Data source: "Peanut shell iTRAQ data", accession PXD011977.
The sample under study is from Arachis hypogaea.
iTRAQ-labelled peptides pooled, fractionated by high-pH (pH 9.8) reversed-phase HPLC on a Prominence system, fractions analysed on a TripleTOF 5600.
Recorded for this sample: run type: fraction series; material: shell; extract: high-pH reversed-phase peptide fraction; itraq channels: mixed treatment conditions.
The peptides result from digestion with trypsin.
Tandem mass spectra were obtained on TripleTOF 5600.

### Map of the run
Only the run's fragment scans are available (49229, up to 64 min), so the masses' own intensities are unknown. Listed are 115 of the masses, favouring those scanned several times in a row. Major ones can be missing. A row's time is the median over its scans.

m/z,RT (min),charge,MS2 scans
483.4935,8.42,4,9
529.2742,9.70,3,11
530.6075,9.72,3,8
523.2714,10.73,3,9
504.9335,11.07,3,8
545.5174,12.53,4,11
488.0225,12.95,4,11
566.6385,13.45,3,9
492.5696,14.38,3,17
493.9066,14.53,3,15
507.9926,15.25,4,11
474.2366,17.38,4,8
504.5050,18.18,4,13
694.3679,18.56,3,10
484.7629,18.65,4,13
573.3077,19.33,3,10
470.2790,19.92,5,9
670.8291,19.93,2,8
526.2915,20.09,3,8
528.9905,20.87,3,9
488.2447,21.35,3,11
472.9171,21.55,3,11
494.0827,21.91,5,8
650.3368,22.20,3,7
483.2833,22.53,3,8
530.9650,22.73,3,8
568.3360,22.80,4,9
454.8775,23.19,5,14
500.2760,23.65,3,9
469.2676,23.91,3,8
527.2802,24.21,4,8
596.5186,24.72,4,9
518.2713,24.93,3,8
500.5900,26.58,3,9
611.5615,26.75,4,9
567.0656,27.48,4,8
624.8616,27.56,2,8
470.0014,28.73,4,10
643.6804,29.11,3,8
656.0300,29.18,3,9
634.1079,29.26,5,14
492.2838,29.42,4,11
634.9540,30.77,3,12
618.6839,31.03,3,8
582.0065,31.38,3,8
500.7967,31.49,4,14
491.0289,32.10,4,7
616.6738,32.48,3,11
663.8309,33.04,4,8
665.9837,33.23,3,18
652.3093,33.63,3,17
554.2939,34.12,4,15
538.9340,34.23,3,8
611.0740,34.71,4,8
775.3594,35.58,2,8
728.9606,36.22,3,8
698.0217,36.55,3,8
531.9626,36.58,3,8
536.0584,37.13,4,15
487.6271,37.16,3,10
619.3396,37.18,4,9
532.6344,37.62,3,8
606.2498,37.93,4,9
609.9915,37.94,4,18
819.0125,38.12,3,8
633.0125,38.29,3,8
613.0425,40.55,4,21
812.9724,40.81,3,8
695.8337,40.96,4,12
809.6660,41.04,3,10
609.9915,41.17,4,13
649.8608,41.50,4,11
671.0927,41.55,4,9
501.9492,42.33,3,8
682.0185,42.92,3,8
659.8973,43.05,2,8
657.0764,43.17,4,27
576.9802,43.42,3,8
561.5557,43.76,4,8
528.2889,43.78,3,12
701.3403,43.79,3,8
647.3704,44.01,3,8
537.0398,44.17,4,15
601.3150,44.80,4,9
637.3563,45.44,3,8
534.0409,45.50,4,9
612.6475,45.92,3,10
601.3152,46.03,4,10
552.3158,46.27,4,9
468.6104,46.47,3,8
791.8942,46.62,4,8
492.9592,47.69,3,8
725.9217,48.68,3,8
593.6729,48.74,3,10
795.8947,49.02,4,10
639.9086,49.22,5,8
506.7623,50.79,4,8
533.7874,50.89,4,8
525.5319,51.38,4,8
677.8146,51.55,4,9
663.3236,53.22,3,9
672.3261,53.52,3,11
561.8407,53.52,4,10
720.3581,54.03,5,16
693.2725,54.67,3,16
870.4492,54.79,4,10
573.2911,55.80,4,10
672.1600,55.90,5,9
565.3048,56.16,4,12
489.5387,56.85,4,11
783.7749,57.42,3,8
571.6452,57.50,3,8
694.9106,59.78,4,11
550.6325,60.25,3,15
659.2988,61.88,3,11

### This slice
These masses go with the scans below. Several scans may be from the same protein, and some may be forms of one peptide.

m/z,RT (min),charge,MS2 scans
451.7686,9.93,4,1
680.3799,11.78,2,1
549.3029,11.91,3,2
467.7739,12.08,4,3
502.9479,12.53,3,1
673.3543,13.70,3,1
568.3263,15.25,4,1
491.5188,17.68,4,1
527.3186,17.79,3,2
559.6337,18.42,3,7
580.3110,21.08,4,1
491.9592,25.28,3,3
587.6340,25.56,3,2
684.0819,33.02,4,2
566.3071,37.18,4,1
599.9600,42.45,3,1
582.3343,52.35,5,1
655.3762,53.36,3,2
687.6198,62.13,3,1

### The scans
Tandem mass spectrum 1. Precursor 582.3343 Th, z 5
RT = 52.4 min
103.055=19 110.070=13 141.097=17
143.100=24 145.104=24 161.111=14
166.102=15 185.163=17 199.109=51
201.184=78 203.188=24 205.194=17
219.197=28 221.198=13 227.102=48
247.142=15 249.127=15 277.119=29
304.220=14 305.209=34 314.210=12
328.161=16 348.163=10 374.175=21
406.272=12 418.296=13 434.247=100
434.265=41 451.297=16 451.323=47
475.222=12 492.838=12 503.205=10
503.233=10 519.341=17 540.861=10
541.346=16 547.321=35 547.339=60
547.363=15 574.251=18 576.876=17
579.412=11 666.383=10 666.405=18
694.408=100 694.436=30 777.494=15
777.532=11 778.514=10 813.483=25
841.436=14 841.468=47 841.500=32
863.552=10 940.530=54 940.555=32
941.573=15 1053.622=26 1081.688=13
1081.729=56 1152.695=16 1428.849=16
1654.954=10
Annotated peaks:
* 694.408 = b3
* 434.247 = b1
* 547.339 = b2
* 1081.729 = y4
* 841.468 = b4
* 451.323 = y1
* 305.209 = tag ion
* 940.555 = b5
* 1053.622 = b6
* 813.483 = a4
* 374.175 = internal-PEF
* 574.251 = internal-PEFEA
* 666.405 = a3
* 519.341 = a2
* 576.876 = y5++
* 1428.849 = y7
* 1152.695 = b7
* 541.346 = y4++
* 941.573 = b5 iso1
* 314.210 = internal-LVT
* 475.222 = internal-TPEF
* 492.838 = y3++
* 406.272 = a1
* 1654.954 = y9
* 503.205 = internal-PEFE
Possible peptides:
1) [iTRAQ8plex]-ELFFVLVTPEFEAPTK[iTRAQ8plex]K[iTRAQ8plex], 0.99
From: Homoserine kinase (Ahy_A02g007762, A0A445EDN7)

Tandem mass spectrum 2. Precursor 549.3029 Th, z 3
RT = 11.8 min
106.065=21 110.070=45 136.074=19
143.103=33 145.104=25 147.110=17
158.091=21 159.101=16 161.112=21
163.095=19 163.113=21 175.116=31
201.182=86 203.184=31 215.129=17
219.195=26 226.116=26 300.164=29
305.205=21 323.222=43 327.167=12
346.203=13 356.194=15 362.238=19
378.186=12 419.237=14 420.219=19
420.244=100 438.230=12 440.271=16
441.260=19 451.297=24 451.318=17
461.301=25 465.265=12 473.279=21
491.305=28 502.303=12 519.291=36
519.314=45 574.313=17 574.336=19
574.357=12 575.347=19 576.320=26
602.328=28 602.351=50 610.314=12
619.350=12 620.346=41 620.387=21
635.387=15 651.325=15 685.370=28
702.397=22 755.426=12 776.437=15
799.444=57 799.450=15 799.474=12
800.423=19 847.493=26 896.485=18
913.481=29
Annotated peaks:
* 420.244 = b1
* 799.444 = y8
* 602.351 = b3-H2O
* 519.314 = b2
* 620.346 = b3
* 175.116 = y1
* 913.481 = y9
* 300.164 = y3-NH3
* 491.305 = a2
* 685.370 = y7-NH3
* 847.493 = b5
* 702.397 = y7
* 158.091 = y1-NH3
* 473.279 = y5
* 574.336 = y6
* 896.485 = y9-NH3
* 159.101 = y3++
* 327.167 = internal-PQT
Possible peptides:
1) [iTRAQ8plex]-DVTINPQTGVAAR, 0.99
From: Alpha/beta hydrolase fold-3 domain-containing protein (Ahy_A10g049432, A0A445B746)

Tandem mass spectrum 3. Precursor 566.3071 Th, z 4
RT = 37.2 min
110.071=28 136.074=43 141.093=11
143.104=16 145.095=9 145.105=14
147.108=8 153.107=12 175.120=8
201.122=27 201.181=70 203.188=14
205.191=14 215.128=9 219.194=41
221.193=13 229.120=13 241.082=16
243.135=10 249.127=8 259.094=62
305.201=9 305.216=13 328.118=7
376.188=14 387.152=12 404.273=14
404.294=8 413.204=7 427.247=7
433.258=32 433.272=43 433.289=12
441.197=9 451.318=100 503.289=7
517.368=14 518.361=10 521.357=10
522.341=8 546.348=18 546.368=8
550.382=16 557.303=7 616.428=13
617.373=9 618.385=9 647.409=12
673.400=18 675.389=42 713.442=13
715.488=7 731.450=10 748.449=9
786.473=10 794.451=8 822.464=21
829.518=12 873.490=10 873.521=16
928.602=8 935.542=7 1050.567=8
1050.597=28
Annotated peaks:
* 451.318 = y1
* 433.272 = b1
* 136.074 = immonium Y
* 675.389 = b3
* 822.464 = b4
* 546.348 = b2
* 550.382 = y2
* 376.188 = internal-FID
* 305.216 = tag ion
* 713.442 = y3
* 387.152 = internal-QEE
* 647.409 = a3
* 518.361 = a2
* 1050.567 = b6
* 503.289 = internal-LEFI
* 935.542 = b5
Possible peptides:
1) [iTRAQ8plex]-QLEFIDIQEEYVK[iTRAQ8plex], 0.99
From: 26S proteasome regulatory subunit 6B homolog (Ahy_A01g003134, A0A445ESM3)

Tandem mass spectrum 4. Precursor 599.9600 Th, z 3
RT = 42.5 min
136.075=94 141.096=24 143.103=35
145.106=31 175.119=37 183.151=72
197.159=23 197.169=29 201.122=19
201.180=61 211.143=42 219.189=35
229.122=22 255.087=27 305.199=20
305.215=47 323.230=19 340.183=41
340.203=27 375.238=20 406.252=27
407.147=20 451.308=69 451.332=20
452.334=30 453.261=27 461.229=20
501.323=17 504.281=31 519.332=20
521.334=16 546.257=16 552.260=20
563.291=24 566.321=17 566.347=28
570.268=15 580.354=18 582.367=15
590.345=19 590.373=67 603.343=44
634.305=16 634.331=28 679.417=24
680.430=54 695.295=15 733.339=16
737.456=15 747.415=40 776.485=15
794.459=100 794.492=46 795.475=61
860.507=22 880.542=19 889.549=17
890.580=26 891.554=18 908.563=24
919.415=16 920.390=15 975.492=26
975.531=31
Annotated peaks:
* 136.075 = immonium Y
* 603.343 = y5
* 175.119 = y1
* 504.281 = y4
* 375.238 = y3
* 552.260 = b5-H2O
* 919.415 = b8
* 733.339 = b6
* 570.268 = b5
Possible peptides:
1) HSMTLYADYIVESLR, 0.90
From: inorganic diphosphatase (Ahy_B06g082007, A0A444YMT7)

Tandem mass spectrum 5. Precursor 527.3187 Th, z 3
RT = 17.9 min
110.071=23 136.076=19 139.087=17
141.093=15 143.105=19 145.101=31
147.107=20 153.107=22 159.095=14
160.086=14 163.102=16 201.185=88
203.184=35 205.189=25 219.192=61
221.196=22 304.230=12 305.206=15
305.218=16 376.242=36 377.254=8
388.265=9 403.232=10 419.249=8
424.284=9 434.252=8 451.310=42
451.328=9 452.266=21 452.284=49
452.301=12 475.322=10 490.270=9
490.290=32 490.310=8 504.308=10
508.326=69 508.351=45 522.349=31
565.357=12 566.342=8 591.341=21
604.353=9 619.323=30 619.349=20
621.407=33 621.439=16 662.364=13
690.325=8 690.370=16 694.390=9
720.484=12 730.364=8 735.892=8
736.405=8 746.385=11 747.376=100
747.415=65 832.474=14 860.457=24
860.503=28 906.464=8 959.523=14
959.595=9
Annotated peaks:
* 747.376 = b5
* 508.351 = y2
* 451.310 = y1
* 376.242 = b1
* 490.290 = b2
* 619.323 = b3
* 860.457 = b6
* 591.341 = a3
* 690.370 = b4
* 621.439 = y3
* 305.206 = tag ion
* 959.523 = b7
* 832.474 = a6
* 662.364 = a4
* 720.484 = y4
* 730.364 = b5-NH3
Possible peptides:
1) [iTRAQ8plex]-ANEAGIVLGK[iTRAQ8plex], 0.99
From: 2-isopropylmalate synthase (Ahy_B09g099473, A0A444XTV0)

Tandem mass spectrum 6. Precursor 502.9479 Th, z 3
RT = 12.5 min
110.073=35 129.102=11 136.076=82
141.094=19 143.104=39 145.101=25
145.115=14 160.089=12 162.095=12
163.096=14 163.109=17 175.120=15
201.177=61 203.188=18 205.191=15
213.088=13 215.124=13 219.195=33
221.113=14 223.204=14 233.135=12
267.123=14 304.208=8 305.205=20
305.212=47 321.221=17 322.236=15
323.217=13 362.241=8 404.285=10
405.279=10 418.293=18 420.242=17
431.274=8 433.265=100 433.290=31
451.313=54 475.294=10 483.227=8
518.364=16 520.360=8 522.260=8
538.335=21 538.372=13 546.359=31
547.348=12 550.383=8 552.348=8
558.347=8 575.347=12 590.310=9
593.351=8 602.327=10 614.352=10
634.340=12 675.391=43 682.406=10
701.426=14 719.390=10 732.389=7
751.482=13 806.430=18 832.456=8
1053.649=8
Annotated peaks:
* 433.265 = b1
* 136.076 = immonium Y
* 451.313 = y1
* 305.212 = tag ion
* 675.391 = b3
* 546.359 = b2
* 538.335 = y2
* 806.430 = b4
* 518.364 = a2
* 701.426 = y3
* 405.279 = a1
* 832.456 = y4
Possible peptides:
1) [iTRAQ8plex]-QIEMYSK[iTRAQ8plex], 0.99
From: Formate--tetrahydrofolate ligase (Ahy_B09g099514, A0A444XUW9)

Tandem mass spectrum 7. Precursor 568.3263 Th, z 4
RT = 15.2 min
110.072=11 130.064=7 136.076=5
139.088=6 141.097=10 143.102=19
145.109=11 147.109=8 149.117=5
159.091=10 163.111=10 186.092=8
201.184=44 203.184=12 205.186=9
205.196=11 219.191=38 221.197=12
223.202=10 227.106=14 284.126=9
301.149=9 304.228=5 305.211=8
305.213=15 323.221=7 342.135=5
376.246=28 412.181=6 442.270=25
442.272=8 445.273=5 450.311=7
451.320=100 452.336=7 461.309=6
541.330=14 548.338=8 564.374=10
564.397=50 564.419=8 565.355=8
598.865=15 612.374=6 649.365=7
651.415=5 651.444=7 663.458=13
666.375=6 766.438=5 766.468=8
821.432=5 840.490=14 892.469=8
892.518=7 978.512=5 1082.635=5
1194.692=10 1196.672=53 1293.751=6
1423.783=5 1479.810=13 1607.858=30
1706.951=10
Annotated peaks:
* 451.320 = y1
* 1196.672 = b5
* 564.397 = y2
* 1607.858 = b9
* 376.246 = b1
* 598.865 = b5++
* 305.213 = tag ion
* 227.106 = internal-PE
* 541.330 = b4++
* 1479.810 = b8
* 663.458 = y3
* 1706.951 = b10
* 159.091 = immonium W
* 284.126 = internal-PEG
* 548.338 = internal-K[iTRAQ8plex]D
* 649.365 = b3
* 412.181 = internal-PEGQ
* 1293.751 = b6
* 445.273 = b2-H2O
* 342.135 = internal-DPE
Possible peptides:
1) [iTRAQ8plex]-ASWK[iTRAQ8plex]DPEGQVIK[iTRAQ8plex], 0.99
From: Peptidyl-prolyl cis-trans isomerase (Ahy_B05g079179, A0A444Z949)

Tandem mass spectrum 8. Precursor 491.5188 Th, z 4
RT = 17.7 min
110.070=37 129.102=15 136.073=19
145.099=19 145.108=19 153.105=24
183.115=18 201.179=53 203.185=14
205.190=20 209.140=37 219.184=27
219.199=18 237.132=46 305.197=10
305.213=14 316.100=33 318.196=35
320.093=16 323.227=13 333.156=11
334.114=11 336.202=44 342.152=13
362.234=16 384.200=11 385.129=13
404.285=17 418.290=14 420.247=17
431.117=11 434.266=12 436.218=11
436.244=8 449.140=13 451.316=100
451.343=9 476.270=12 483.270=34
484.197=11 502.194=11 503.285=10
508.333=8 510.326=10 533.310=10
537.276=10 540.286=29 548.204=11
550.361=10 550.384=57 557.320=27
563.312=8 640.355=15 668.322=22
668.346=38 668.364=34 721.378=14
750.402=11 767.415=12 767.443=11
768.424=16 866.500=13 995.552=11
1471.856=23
Annotated peaks:
* 451.316 = y1
* 550.384 = y2
* 237.132 = b2
* 336.202 = b3
* 668.346 = b6
* 209.140 = a2
* 110.070 = immonium H
* 318.196 = b3-H2O
* 483.270 = b4
* 540.286 = b5
* 320.093 = internal-DGM[Oxidation]
* 640.355 = a6
* 305.213 = tag ion
* 767.415 = b7
* 333.156 = internal-FGQ
Possible peptides:
1) HVVFGQVIDGM[Oxidation]DVVK[iTRAQ8plex], 0.99
From: Peptidyl-prolyl cis-trans isomerase (Ahy_A09g045088, A0A445BLI6)

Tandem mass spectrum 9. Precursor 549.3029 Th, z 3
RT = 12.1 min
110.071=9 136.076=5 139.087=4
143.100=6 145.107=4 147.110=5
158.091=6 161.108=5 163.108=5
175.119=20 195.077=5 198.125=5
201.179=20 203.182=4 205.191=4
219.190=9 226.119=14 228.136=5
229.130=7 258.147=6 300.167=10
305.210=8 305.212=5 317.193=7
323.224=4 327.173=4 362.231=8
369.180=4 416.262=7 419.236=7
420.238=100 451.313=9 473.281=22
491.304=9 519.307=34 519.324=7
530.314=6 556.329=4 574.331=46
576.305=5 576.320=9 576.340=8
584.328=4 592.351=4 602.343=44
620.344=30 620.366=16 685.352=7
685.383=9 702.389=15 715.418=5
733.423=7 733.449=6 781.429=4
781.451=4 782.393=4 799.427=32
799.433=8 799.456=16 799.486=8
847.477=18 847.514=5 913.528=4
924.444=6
Same precursor as scan 2 and at about the same time. The peaks in common include that scan's b1, b2, b5, y1, y5, y6, y7 and y8.
Annotated peaks:
* 420.238 = b1
* 574.331 = y6
* 602.343 = b3-H2O
* 519.307 = b2
* 473.281 = y5
* 175.119 = y1
* 847.477 = b5
* 620.366 = b3
* 702.389 = y7
* 226.119 = internal-PQ
* 300.167 = y3-NH3
* 491.304 = a2
* 799.433 = y8
* 317.193 = y3
* 229.130 = y2-NH3
* 416.262 = y4
* 685.352 = y7-NH3
* 158.091 = y1-NH3
* 258.147 = internal-TGV
* 733.449 = b4
* 198.125 = internal-PQ-CO
* 228.136 = internal-IN
* 305.212 = tag ion
* 715.418 = b4-H2O
* 592.351 = a3
* 781.429 = y8-H2O
* 556.329 = y6-H2O
Possible peptides:
1) [iTRAQ8plex]-DVTINPQTGVAAR, 0.99
From: Alpha/beta hydrolase fold-3 domain-containing protein (Ahy_A10g049432, A0A445B746)

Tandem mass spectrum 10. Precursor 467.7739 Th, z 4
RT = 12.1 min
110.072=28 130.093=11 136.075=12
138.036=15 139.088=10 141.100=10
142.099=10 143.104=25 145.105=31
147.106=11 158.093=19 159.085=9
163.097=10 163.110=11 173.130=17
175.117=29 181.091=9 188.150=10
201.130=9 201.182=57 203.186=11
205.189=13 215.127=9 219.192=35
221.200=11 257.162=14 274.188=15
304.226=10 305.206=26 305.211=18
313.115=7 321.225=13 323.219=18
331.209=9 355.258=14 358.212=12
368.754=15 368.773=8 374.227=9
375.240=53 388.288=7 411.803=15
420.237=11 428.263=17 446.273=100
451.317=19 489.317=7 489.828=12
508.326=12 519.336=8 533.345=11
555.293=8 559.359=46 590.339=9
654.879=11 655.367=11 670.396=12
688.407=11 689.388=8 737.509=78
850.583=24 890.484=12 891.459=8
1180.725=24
Annotated peaks:
* 446.273 = y4
* 737.509 = b1
* 375.240 = y3
* 559.359 = y5
* 175.117 = y1
* 1180.725 = b5
* 850.583 = b2
* 158.093 = y1-NH3
* 305.211 = tag ion
* 428.263 = y4-H2O
* 274.188 = y2
* 257.162 = y2-NH3
* 890.484 = y8
* 358.212 = y3-NH3
* 489.828 = b3++
* 670.396 = y6-H2O
* 688.407 = y6
* 655.367 = b6++
* 533.345 = b4++
* 215.127 = y4-NH3++
Possible peptides:
1) [iTRAQ8plex]-K[iTRAQ8plex]LQSDELATVR, 0.99
From: PDZ domain-containing protein (Ahy_A05g022569, A0A445D108)

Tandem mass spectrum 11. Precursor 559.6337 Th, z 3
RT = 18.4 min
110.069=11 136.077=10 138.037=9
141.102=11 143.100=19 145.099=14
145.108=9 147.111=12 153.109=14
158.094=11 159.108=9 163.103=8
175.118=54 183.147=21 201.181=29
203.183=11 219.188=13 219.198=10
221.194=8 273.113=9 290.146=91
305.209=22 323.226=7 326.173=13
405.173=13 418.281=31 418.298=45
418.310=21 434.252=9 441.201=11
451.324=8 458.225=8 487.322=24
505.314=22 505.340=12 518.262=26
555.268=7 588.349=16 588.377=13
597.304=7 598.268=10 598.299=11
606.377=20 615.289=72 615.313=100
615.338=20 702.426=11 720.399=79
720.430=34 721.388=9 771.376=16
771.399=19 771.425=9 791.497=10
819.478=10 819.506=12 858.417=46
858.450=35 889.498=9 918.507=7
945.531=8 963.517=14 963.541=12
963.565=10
Annotated peaks:
* 615.313 = y5
* 290.146 = y2
* 175.118 = y1
* 858.417 = y8
* 418.298 = b1
* 720.430 = b4
* 518.262 = y4
* 487.322 = b2-H2O
* 305.209 = tag ion
* 606.377 = b3
* 771.399 = y7
* 405.173 = y3
* 588.377 = b3-H2O
* 326.173 = internal-PLD
* 505.340 = b2
* 963.541 = b7
* 441.201 = internal-PLDD
* 158.094 = y1-NH3
* 819.478 = b5
* 791.497 = a5
* 889.498 = b6-NH3
* 273.113 = y2-NH3
* 945.531 = b7-H2O
* 597.304 = y5-H2O
Possible peptides:
1) [iTRAQ8plex]-LSTNVSGVPLDDR, 0.99
From: 4-(cytidine 5'-diphospho)-2-C-methyl-D-erythritol kinase (Ahy_A08g037851, A0A445BS37)

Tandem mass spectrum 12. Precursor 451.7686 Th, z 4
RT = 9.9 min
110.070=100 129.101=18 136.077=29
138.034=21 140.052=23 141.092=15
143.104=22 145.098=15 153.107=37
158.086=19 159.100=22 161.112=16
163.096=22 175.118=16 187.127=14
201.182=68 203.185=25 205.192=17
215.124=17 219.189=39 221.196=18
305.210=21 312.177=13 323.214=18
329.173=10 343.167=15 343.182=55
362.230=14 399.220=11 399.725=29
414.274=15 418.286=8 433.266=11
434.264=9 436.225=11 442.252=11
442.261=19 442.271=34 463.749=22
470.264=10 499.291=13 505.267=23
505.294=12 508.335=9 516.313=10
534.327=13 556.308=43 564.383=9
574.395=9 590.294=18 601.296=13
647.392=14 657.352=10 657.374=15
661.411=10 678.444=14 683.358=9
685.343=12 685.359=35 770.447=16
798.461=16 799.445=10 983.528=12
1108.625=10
Annotated peaks:
* 110.070 = immonium H
* 343.182 = b3++
* 556.308 = b2
* 685.359 = b3
* 442.271 = b1
* 399.725 = b4++
* 505.267 = b6-H2O++
* 463.749 = b5++
* 305.210 = tag ion
* 442.261 = internal-IQTV
* 770.447 = a4
* 798.461 = b4
* 414.274 = a1
* 678.444 = y3
* 661.411 = y3-NH3
* 1108.625 = b7-H2O
* 657.352 = a3
Possible peptides:
1) [iTRAQ8plex]-HNEIQTVNIK[iTRAQ8plex], 0.99
From: Coatomer subunit beta' (Ahy_A07g037365, A0A445CII9)

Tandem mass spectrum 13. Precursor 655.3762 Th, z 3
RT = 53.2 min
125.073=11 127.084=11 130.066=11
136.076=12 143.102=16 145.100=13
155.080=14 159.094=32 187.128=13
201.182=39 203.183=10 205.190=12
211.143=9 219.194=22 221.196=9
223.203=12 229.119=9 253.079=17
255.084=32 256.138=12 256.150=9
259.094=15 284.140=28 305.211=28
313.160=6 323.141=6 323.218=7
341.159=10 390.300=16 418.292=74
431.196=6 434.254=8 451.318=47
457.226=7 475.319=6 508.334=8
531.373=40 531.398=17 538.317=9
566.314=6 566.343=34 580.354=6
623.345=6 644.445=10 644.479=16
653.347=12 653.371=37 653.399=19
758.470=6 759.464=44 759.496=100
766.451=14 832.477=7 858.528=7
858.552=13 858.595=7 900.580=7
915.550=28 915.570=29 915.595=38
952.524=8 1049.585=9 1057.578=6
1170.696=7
Annotated peaks:
* 759.496 = b4
* 418.292 = b1
* 451.318 = y1
* 531.373 = b2
* 653.371 = y3
* 566.343 = y2
* 159.094 = immonium W
* 915.570 = b6
* 284.140 = internal-PW
* 305.211 = tag ion
* 644.479 = b3
* 390.300 = a1
* 155.080 = internal-GP
* 766.451 = y4
* 858.552 = b5
* 256.138 = internal-PW-CO
* 127.084 = internal-GP-CO
* 341.159 = internal-GPW
* 229.119 = internal-LD
* 1049.585 = y6
* 952.524 = y5
Possible peptides:
1) [iTRAQ8plex]-LLLDVGPWLSDK[iTRAQ8plex], 0.99
From: a variant or close relative of ATP-dependent 6-phosphofructokinase (PFK, A0A445D399)

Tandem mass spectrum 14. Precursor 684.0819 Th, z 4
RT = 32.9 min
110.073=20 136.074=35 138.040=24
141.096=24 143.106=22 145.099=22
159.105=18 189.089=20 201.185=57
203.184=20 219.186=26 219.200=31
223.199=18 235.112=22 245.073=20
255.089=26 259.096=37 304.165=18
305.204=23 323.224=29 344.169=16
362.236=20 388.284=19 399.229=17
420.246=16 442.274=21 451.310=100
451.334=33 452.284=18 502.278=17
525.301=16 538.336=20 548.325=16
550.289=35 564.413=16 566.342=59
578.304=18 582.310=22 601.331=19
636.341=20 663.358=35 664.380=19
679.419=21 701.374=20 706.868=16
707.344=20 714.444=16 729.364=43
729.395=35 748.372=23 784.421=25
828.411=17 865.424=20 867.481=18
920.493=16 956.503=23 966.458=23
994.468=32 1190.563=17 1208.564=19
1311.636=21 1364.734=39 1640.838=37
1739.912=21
Annotated peaks:
* 451.310 = y1
* 566.342 = y2
* 1640.838 = y11
* 550.289 = b2
* 663.358 = b3
* 136.074 = immonium Y
* 994.468 = b6
* 305.204 = tag ion
* 1739.912 = y12
* 865.424 = b5
* 1208.564 = b8
* 1190.563 = b8-H2O
* 548.325 = y2-H2O
* 706.868 = y9++
Possible peptides:
1) [iTRAQ8plex]-MNLSDEVDLEDYVSRPDK[iTRAQ8plex], 0.99
From: 26S proteasome regulatory subunit 6B homolog (Ahy_A01g003134, A0A445ESM3)

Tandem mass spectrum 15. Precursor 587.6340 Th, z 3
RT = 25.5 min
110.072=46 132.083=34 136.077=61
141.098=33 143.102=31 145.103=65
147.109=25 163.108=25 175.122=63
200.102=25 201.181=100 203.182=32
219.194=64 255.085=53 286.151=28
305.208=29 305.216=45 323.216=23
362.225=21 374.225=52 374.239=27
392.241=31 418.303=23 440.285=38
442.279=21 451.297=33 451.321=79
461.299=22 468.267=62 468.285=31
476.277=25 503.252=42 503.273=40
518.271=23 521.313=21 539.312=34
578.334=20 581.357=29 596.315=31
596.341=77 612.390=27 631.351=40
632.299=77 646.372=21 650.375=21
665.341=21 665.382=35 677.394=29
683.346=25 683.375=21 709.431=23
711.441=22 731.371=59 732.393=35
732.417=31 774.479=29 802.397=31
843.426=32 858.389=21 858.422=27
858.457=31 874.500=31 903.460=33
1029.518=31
Annotated peaks:
* 632.299 = y5
* 596.341 = b3
* 175.122 = y1
* 731.371 = y6
* 374.225 = y3
* 305.216 = tag ion
* 503.252 = y4
* 539.312 = b2
* 903.460 = y8
* 802.397 = y7
* 392.241 = b1
* 286.151 = y2-NH3
* 858.422 = b5
* 521.313 = b2-H2O
* 578.334 = b3-H2O
Possible peptides:
1) [iTRAQ8plex]-SFGFDTAVEEAQR, 0.99
From: ATP-dependent 6-phosphofructokinase (PFK, A0A445D399)

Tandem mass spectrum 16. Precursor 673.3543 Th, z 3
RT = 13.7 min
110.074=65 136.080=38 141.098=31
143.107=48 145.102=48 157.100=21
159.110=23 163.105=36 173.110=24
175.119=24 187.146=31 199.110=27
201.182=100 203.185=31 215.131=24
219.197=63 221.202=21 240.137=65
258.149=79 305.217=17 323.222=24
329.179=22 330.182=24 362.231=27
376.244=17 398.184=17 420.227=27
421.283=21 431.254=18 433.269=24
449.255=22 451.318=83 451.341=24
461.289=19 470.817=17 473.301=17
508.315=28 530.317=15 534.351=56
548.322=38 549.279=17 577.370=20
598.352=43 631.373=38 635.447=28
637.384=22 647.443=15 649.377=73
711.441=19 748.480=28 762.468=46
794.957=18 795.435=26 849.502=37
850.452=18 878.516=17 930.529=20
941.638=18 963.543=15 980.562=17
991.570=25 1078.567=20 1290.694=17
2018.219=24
Annotated peaks:
* 451.318 = y1
* 649.377 = b4
* 534.351 = y2-CH4SO
* 762.468 = b5
* 598.352 = y2
* 548.322 = b3
* 631.373 = b4-H2O
* 849.502 = b6
* 748.480 = y4-CH4SO
* 362.231 = b1
* 795.435 = y4-NH3
* 991.570 = y7-CH4SO
* 433.269 = y5-H2O++
* 449.255 = b2
* 421.283 = a2
* 1078.567 = b8
* 711.441 = y3
* 431.254 = b2-H2O
* 305.217 = tag ion
* 1290.694 = b11-NH3
* 647.443 = y3-CH4SO
* 963.543 = b7
* 530.317 = b3-H2O
Possible peptides:
1) [iTRAQ8plex]-GSVTISNDGATIM[Oxidation]K[iTRAQ8plex], 0.99
From: 3-hydroxy-3-methylglutaryl coenzyme A reductase (Ahy_A07g031576, A0A445C4E1)

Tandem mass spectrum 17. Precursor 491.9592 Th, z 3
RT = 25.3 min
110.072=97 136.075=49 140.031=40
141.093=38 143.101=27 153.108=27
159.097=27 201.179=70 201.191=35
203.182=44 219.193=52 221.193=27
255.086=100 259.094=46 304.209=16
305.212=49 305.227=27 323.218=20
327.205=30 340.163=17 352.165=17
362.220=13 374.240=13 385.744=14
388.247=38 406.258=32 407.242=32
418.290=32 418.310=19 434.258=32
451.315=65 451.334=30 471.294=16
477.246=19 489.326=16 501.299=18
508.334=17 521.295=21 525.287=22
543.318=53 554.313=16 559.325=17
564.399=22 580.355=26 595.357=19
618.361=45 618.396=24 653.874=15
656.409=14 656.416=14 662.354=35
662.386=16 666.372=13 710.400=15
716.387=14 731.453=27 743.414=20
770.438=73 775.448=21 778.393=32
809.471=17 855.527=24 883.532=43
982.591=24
Annotated peaks:
* 451.315 = y1
* 305.212 = tag ion
* 136.075 = immonium Y
* 618.361 = b3
* 418.290 = b1
* 731.453 = b4
* 580.355 = y2
* 743.414 = y3
* 489.326 = b2
Possible peptides:
1) [iTRAQ8plex]-LAELYEK[iTRAQ8plex], 0.90
From: ABC transporter domain-containing protein (Ahy_B01g054655, A0A445AU38)

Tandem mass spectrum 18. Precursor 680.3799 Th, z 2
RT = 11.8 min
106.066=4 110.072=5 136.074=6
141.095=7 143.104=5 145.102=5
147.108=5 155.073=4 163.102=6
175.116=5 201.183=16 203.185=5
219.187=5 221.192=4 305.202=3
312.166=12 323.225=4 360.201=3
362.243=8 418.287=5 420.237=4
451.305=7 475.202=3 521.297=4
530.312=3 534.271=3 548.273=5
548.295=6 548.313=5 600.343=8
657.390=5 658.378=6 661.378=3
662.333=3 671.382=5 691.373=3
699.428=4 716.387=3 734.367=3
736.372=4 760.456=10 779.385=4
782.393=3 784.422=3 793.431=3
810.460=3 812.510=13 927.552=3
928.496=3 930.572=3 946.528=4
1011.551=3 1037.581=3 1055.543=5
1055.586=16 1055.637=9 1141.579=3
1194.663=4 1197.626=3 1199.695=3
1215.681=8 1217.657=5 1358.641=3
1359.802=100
Annotated peaks:
* 1359.802 = precursor
* 812.510 = y8
* 312.166 = y3-NH3
* 760.456 = b5
* 600.343 = y6
* 362.243 = b1
* 548.295 = b3
* 175.116 = y1
* 671.382 = precursor-H2O++
* 699.428 = y7
* 930.572 = b7
* 530.312 = b3-H2O
* 661.378 = b4
* 927.552 = y9
Possible peptides:
1) [iTRAQ8plex]-GADIVVATPGR, 0.99
From: RNA helicase (Ahy_A05g023454, A0A445D3E6)

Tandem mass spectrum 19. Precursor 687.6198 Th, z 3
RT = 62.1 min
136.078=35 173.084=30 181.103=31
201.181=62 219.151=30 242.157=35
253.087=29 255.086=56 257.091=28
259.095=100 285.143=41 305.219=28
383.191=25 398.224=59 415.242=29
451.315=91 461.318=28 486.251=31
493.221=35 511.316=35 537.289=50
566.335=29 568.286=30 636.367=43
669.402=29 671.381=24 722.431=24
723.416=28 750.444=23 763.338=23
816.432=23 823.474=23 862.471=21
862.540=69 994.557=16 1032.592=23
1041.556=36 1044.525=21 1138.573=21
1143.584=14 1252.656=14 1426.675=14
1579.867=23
Annotated peaks: none made
Possible peptides: unassigned

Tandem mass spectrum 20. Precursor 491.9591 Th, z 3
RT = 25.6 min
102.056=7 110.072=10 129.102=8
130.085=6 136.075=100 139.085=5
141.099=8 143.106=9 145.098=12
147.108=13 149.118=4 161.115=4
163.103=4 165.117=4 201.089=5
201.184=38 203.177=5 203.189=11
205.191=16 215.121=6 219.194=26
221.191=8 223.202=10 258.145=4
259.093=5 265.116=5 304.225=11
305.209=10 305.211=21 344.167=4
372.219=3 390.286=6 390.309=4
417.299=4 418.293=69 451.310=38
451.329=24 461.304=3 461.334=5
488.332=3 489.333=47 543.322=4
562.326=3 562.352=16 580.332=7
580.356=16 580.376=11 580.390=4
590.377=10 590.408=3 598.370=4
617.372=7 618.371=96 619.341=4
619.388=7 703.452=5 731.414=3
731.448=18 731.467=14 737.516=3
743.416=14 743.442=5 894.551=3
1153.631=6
The same precursor as scan 17 and at about the same time. The peaks in common include scan 17's b1, b2, b3, b4, y1, y2 and y3.
Annotated peaks:
* 136.075 = immonium Y
* 618.371 = b3
* 418.293 = b1
* 489.333 = b2
* 451.310 = y1
* 305.211 = tag ion
* 580.356 = y2
* 562.352 = y2-H2O
* 731.467 = b4
* 743.416 = y3
* 590.377 = a3
* 102.056 = immonium E
* 461.334 = a2
* 703.452 = a4
* 201.089 = internal-AE
* 390.309 = a1
* 372.219 = y3++
* 894.551 = b5
Possible peptides:
1) [iTRAQ8plex]-LAELYEK[iTRAQ8plex], 0.99
From: ABC transporter domain-containing protein (Ahy_B01g054655, A0A445AU38)

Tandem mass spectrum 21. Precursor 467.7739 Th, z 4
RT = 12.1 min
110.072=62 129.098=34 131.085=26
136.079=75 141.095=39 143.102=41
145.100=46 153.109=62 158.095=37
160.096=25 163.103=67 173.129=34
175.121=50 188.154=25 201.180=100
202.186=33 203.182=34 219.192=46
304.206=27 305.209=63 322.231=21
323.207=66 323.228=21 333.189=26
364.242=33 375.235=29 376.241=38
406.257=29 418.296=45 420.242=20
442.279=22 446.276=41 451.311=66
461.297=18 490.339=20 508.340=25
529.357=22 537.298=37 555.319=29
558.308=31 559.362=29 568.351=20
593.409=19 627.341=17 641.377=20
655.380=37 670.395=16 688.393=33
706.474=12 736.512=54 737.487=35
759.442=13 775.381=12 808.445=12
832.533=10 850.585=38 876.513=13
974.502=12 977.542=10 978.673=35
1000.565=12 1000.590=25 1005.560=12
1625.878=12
Same precursor as scan 10 and at about the same time. Shared peaks include scan 10's b2, b6++, y1, y3, y4, y5 and y6.
Annotated peaks:
* 305.209 = tag ion
* 175.121 = y1
* 446.276 = y4
* 850.585 = b2
* 158.095 = y1-NH3
* 655.380 = b6++
* 737.487 = b1
* 978.673 = b3
* 688.393 = y6
* 375.235 = y3
* 559.362 = y5
* 670.395 = y6-H2O
Possible peptides:
1) [iTRAQ8plex]-K[iTRAQ8plex]LQSDELATVR, 0.99
From: PDZ domain-containing protein (Ahy_A05g022569, A0A445D108)

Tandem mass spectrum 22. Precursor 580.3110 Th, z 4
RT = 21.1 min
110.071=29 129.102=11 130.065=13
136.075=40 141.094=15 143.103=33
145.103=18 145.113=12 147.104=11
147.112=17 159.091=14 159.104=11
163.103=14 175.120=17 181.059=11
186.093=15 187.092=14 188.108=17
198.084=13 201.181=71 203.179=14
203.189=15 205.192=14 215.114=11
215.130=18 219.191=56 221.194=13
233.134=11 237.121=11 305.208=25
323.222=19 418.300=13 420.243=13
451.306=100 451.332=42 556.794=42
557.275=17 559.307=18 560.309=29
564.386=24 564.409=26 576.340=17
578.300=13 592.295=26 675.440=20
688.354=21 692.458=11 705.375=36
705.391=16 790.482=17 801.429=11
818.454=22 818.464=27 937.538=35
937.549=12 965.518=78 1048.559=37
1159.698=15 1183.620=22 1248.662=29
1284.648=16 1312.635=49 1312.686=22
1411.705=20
Annotated peaks:
* 451.306 = y1
* 965.518 = b5
* 1312.635 = b8
* 556.794 = b6++
* 1048.559 = b6-CH4SO
* 937.538 = a5
* 1248.662 = b8-CH4SO
* 818.464 = b4
* 592.295 = b7++
* 564.409 = y2
* 305.208 = tag ion
* 1183.620 = b7
* 688.354 = b3-NH3
* 1411.705 = b9
* 675.440 = y3-NH3
* 559.307 = b2-NH3
* 576.340 = b2
* 705.391 = b3
* 1284.648 = a8
* 692.458 = y3
* 801.429 = b4-NH3
Possible peptides:
1) [iTRAQ8plex]-RDELFM[Oxidation]AEVNTQLK[iTRAQ8plex], 0.99
From: Mitochondrial outer membrane protein porin (Ahy_B10g105436, A0A444X7Z4)

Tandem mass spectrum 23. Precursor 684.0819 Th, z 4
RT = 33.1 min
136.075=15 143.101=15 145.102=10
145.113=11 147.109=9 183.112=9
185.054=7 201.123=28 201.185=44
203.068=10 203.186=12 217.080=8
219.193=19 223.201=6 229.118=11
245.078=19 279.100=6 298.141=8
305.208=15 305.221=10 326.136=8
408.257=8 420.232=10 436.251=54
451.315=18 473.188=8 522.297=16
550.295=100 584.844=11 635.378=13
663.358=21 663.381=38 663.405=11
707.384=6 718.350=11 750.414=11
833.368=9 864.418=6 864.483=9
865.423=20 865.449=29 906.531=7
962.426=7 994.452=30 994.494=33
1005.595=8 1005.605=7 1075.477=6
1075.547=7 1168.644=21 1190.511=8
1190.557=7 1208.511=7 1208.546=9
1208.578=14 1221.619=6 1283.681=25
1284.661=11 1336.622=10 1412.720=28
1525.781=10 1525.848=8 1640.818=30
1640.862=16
Same precursor as scan 14 and at about the same time. The peaks in common include scan 14's b2, b8, y1 and y11.
Annotated peaks:
* 550.295 = b2
* 436.251 = b1
* 663.381 = b3
* 994.494 = b6
* 865.449 = b5
* 201.123 = internal-LS
* 1412.720 = y9
* 1283.681 = y8
* 1168.644 = y7
* 245.078 = internal-DE
* 451.315 = y1
* 1640.862 = y11
* 522.297 = a2
* 305.208 = tag ion
* 136.075 = immonium Y
* 1208.578 = b8
* 635.378 = a3
* 584.844 = y7++
* 229.118 = internal-EV
* 750.414 = b4
* 663.405 = y3
* 203.068 = internal-SD
* 183.112 = internal-LS-H2O
* 473.188 = internal-DLED
* 1005.595 = y6
* 408.257 = a1
* 217.080 = internal-DE-CO
* 1525.848 = y10
* 906.531 = y5
* 1190.557 = b8-H2O
* 185.054 = internal-SD-H2O
* 1075.547 = b7-H2O
* 279.100 = internal-DY
Possible peptides:
1) [iTRAQ8plex]-MNLSDEVDLEDYVSRPDK[iTRAQ8plex], 0.99
From: 26S proteasome regulatory subunit 6B homolog (Ahy_A01g003134, A0A445ESM3)

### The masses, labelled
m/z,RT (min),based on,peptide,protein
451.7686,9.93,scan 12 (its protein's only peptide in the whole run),[iTRAQ8plex]-HNEIQTVNIK[iTRAQ8plex],Coatomer subunit beta' (A0A445CII9) (rests on one peptide)
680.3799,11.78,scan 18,[iTRAQ8plex]-GADIVVATPGR,RNA helicase (A0A445D3E6)
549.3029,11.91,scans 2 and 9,[iTRAQ8plex]-DVTINPQTGVAAR,Alpha/beta hydrolase fold-3 domain-containing protein (A0A445B746)
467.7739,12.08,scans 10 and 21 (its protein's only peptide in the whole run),[iTRAQ8plex]-K[iTRAQ8plex]LQSDELATVR,PDZ domain-containing protein (A0A445D108) (rests on one peptide)
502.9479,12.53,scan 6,[iTRAQ8plex]-QIEMYSK[iTRAQ8plex],Formate--tetrahydrofolate ligase (A0A444XUW9)
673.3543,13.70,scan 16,[iTRAQ8plex]-GSVTISNDGATIM[Oxidation]K[iTRAQ8plex],3-hydroxy-3-methylglutaryl coenzyme A reductase (A0A445C4E1)
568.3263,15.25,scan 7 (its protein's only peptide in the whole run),[iTRAQ8plex]-ASWK[iTRAQ8plex]DPEGQVIK[iTRAQ8plex],Peptidyl-prolyl cis-trans isomerase (A0A444Z949) (rests on one peptide)
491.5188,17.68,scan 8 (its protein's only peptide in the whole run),HVVFGQVIDGM[Oxidation]DVVK[iTRAQ8plex],Peptidyl-prolyl cis-trans isomerase (A0A445BLI6) (rests on one peptide)
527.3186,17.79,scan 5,[iTRAQ8plex]-ANEAGIVLGK[iTRAQ8plex],2-isopropylmalate synthase (A0A444XTV0)
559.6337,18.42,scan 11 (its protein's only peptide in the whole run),[iTRAQ8plex]-LSTNVSGVPLDDR,4-(cytidine 5'-diphospho)-2-C-methyl-D-erythritol kinase (A0A445BS37) (rests on one peptide)
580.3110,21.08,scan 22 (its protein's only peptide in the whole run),[iTRAQ8plex]-RDELFM[Oxidation]AEVNTQLK[iTRAQ8plex],Mitochondrial outer membrane protein porin (A0A444X7Z4) (rests on one peptide)
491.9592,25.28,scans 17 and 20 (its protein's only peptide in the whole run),[iTRAQ8plex]-LAELYEK[iTRAQ8plex],ABC transporter domain-containing protein (A0A445AU38) (rests on one peptide)
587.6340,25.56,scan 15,[iTRAQ8plex]-SFGFDTAVEEAQR,PFK
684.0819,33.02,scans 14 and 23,[iTRAQ8plex]-MNLSDEVDLEDYVSRPDK[iTRAQ8plex],26S proteasome regulatory subunit 6B homolog (A0A445ESM3)
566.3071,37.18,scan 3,[iTRAQ8plex]-QLEFIDIQEEYVK[iTRAQ8plex],26S proteasome regulatory subunit 6B homolog (A0A445ESM3)
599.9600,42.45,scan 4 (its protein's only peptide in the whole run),HSMTLYADYIVESLR,inorganic diphosphatase (A0A444YMT7) (rests on one peptide)
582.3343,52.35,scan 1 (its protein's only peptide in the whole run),[iTRAQ8plex]-ELFFVLVTPEFEAPTK[iTRAQ8plex]K[iTRAQ8plex],Homoserine kinase (A0A445EDN7) (rests on one peptide)
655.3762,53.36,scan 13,[iTRAQ8plex]-LLLDVGPWLSDK[iTRAQ8plex],a variant or close relative of PFK
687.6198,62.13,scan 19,no label,-

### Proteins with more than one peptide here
- Scans 3, 14 and 23: 2 peptides of 26S proteasome regulatory subunit 6B homolog (Ahy_A01g003134, A0A445ESM3). These scans cover residues 54-66 and 356-373 of its 422 residues.
- Scans 13 and 15: 2 peptides of ATP-dependent 6-phosphofructokinase (PFK, A0A445D399) or of its close relatives.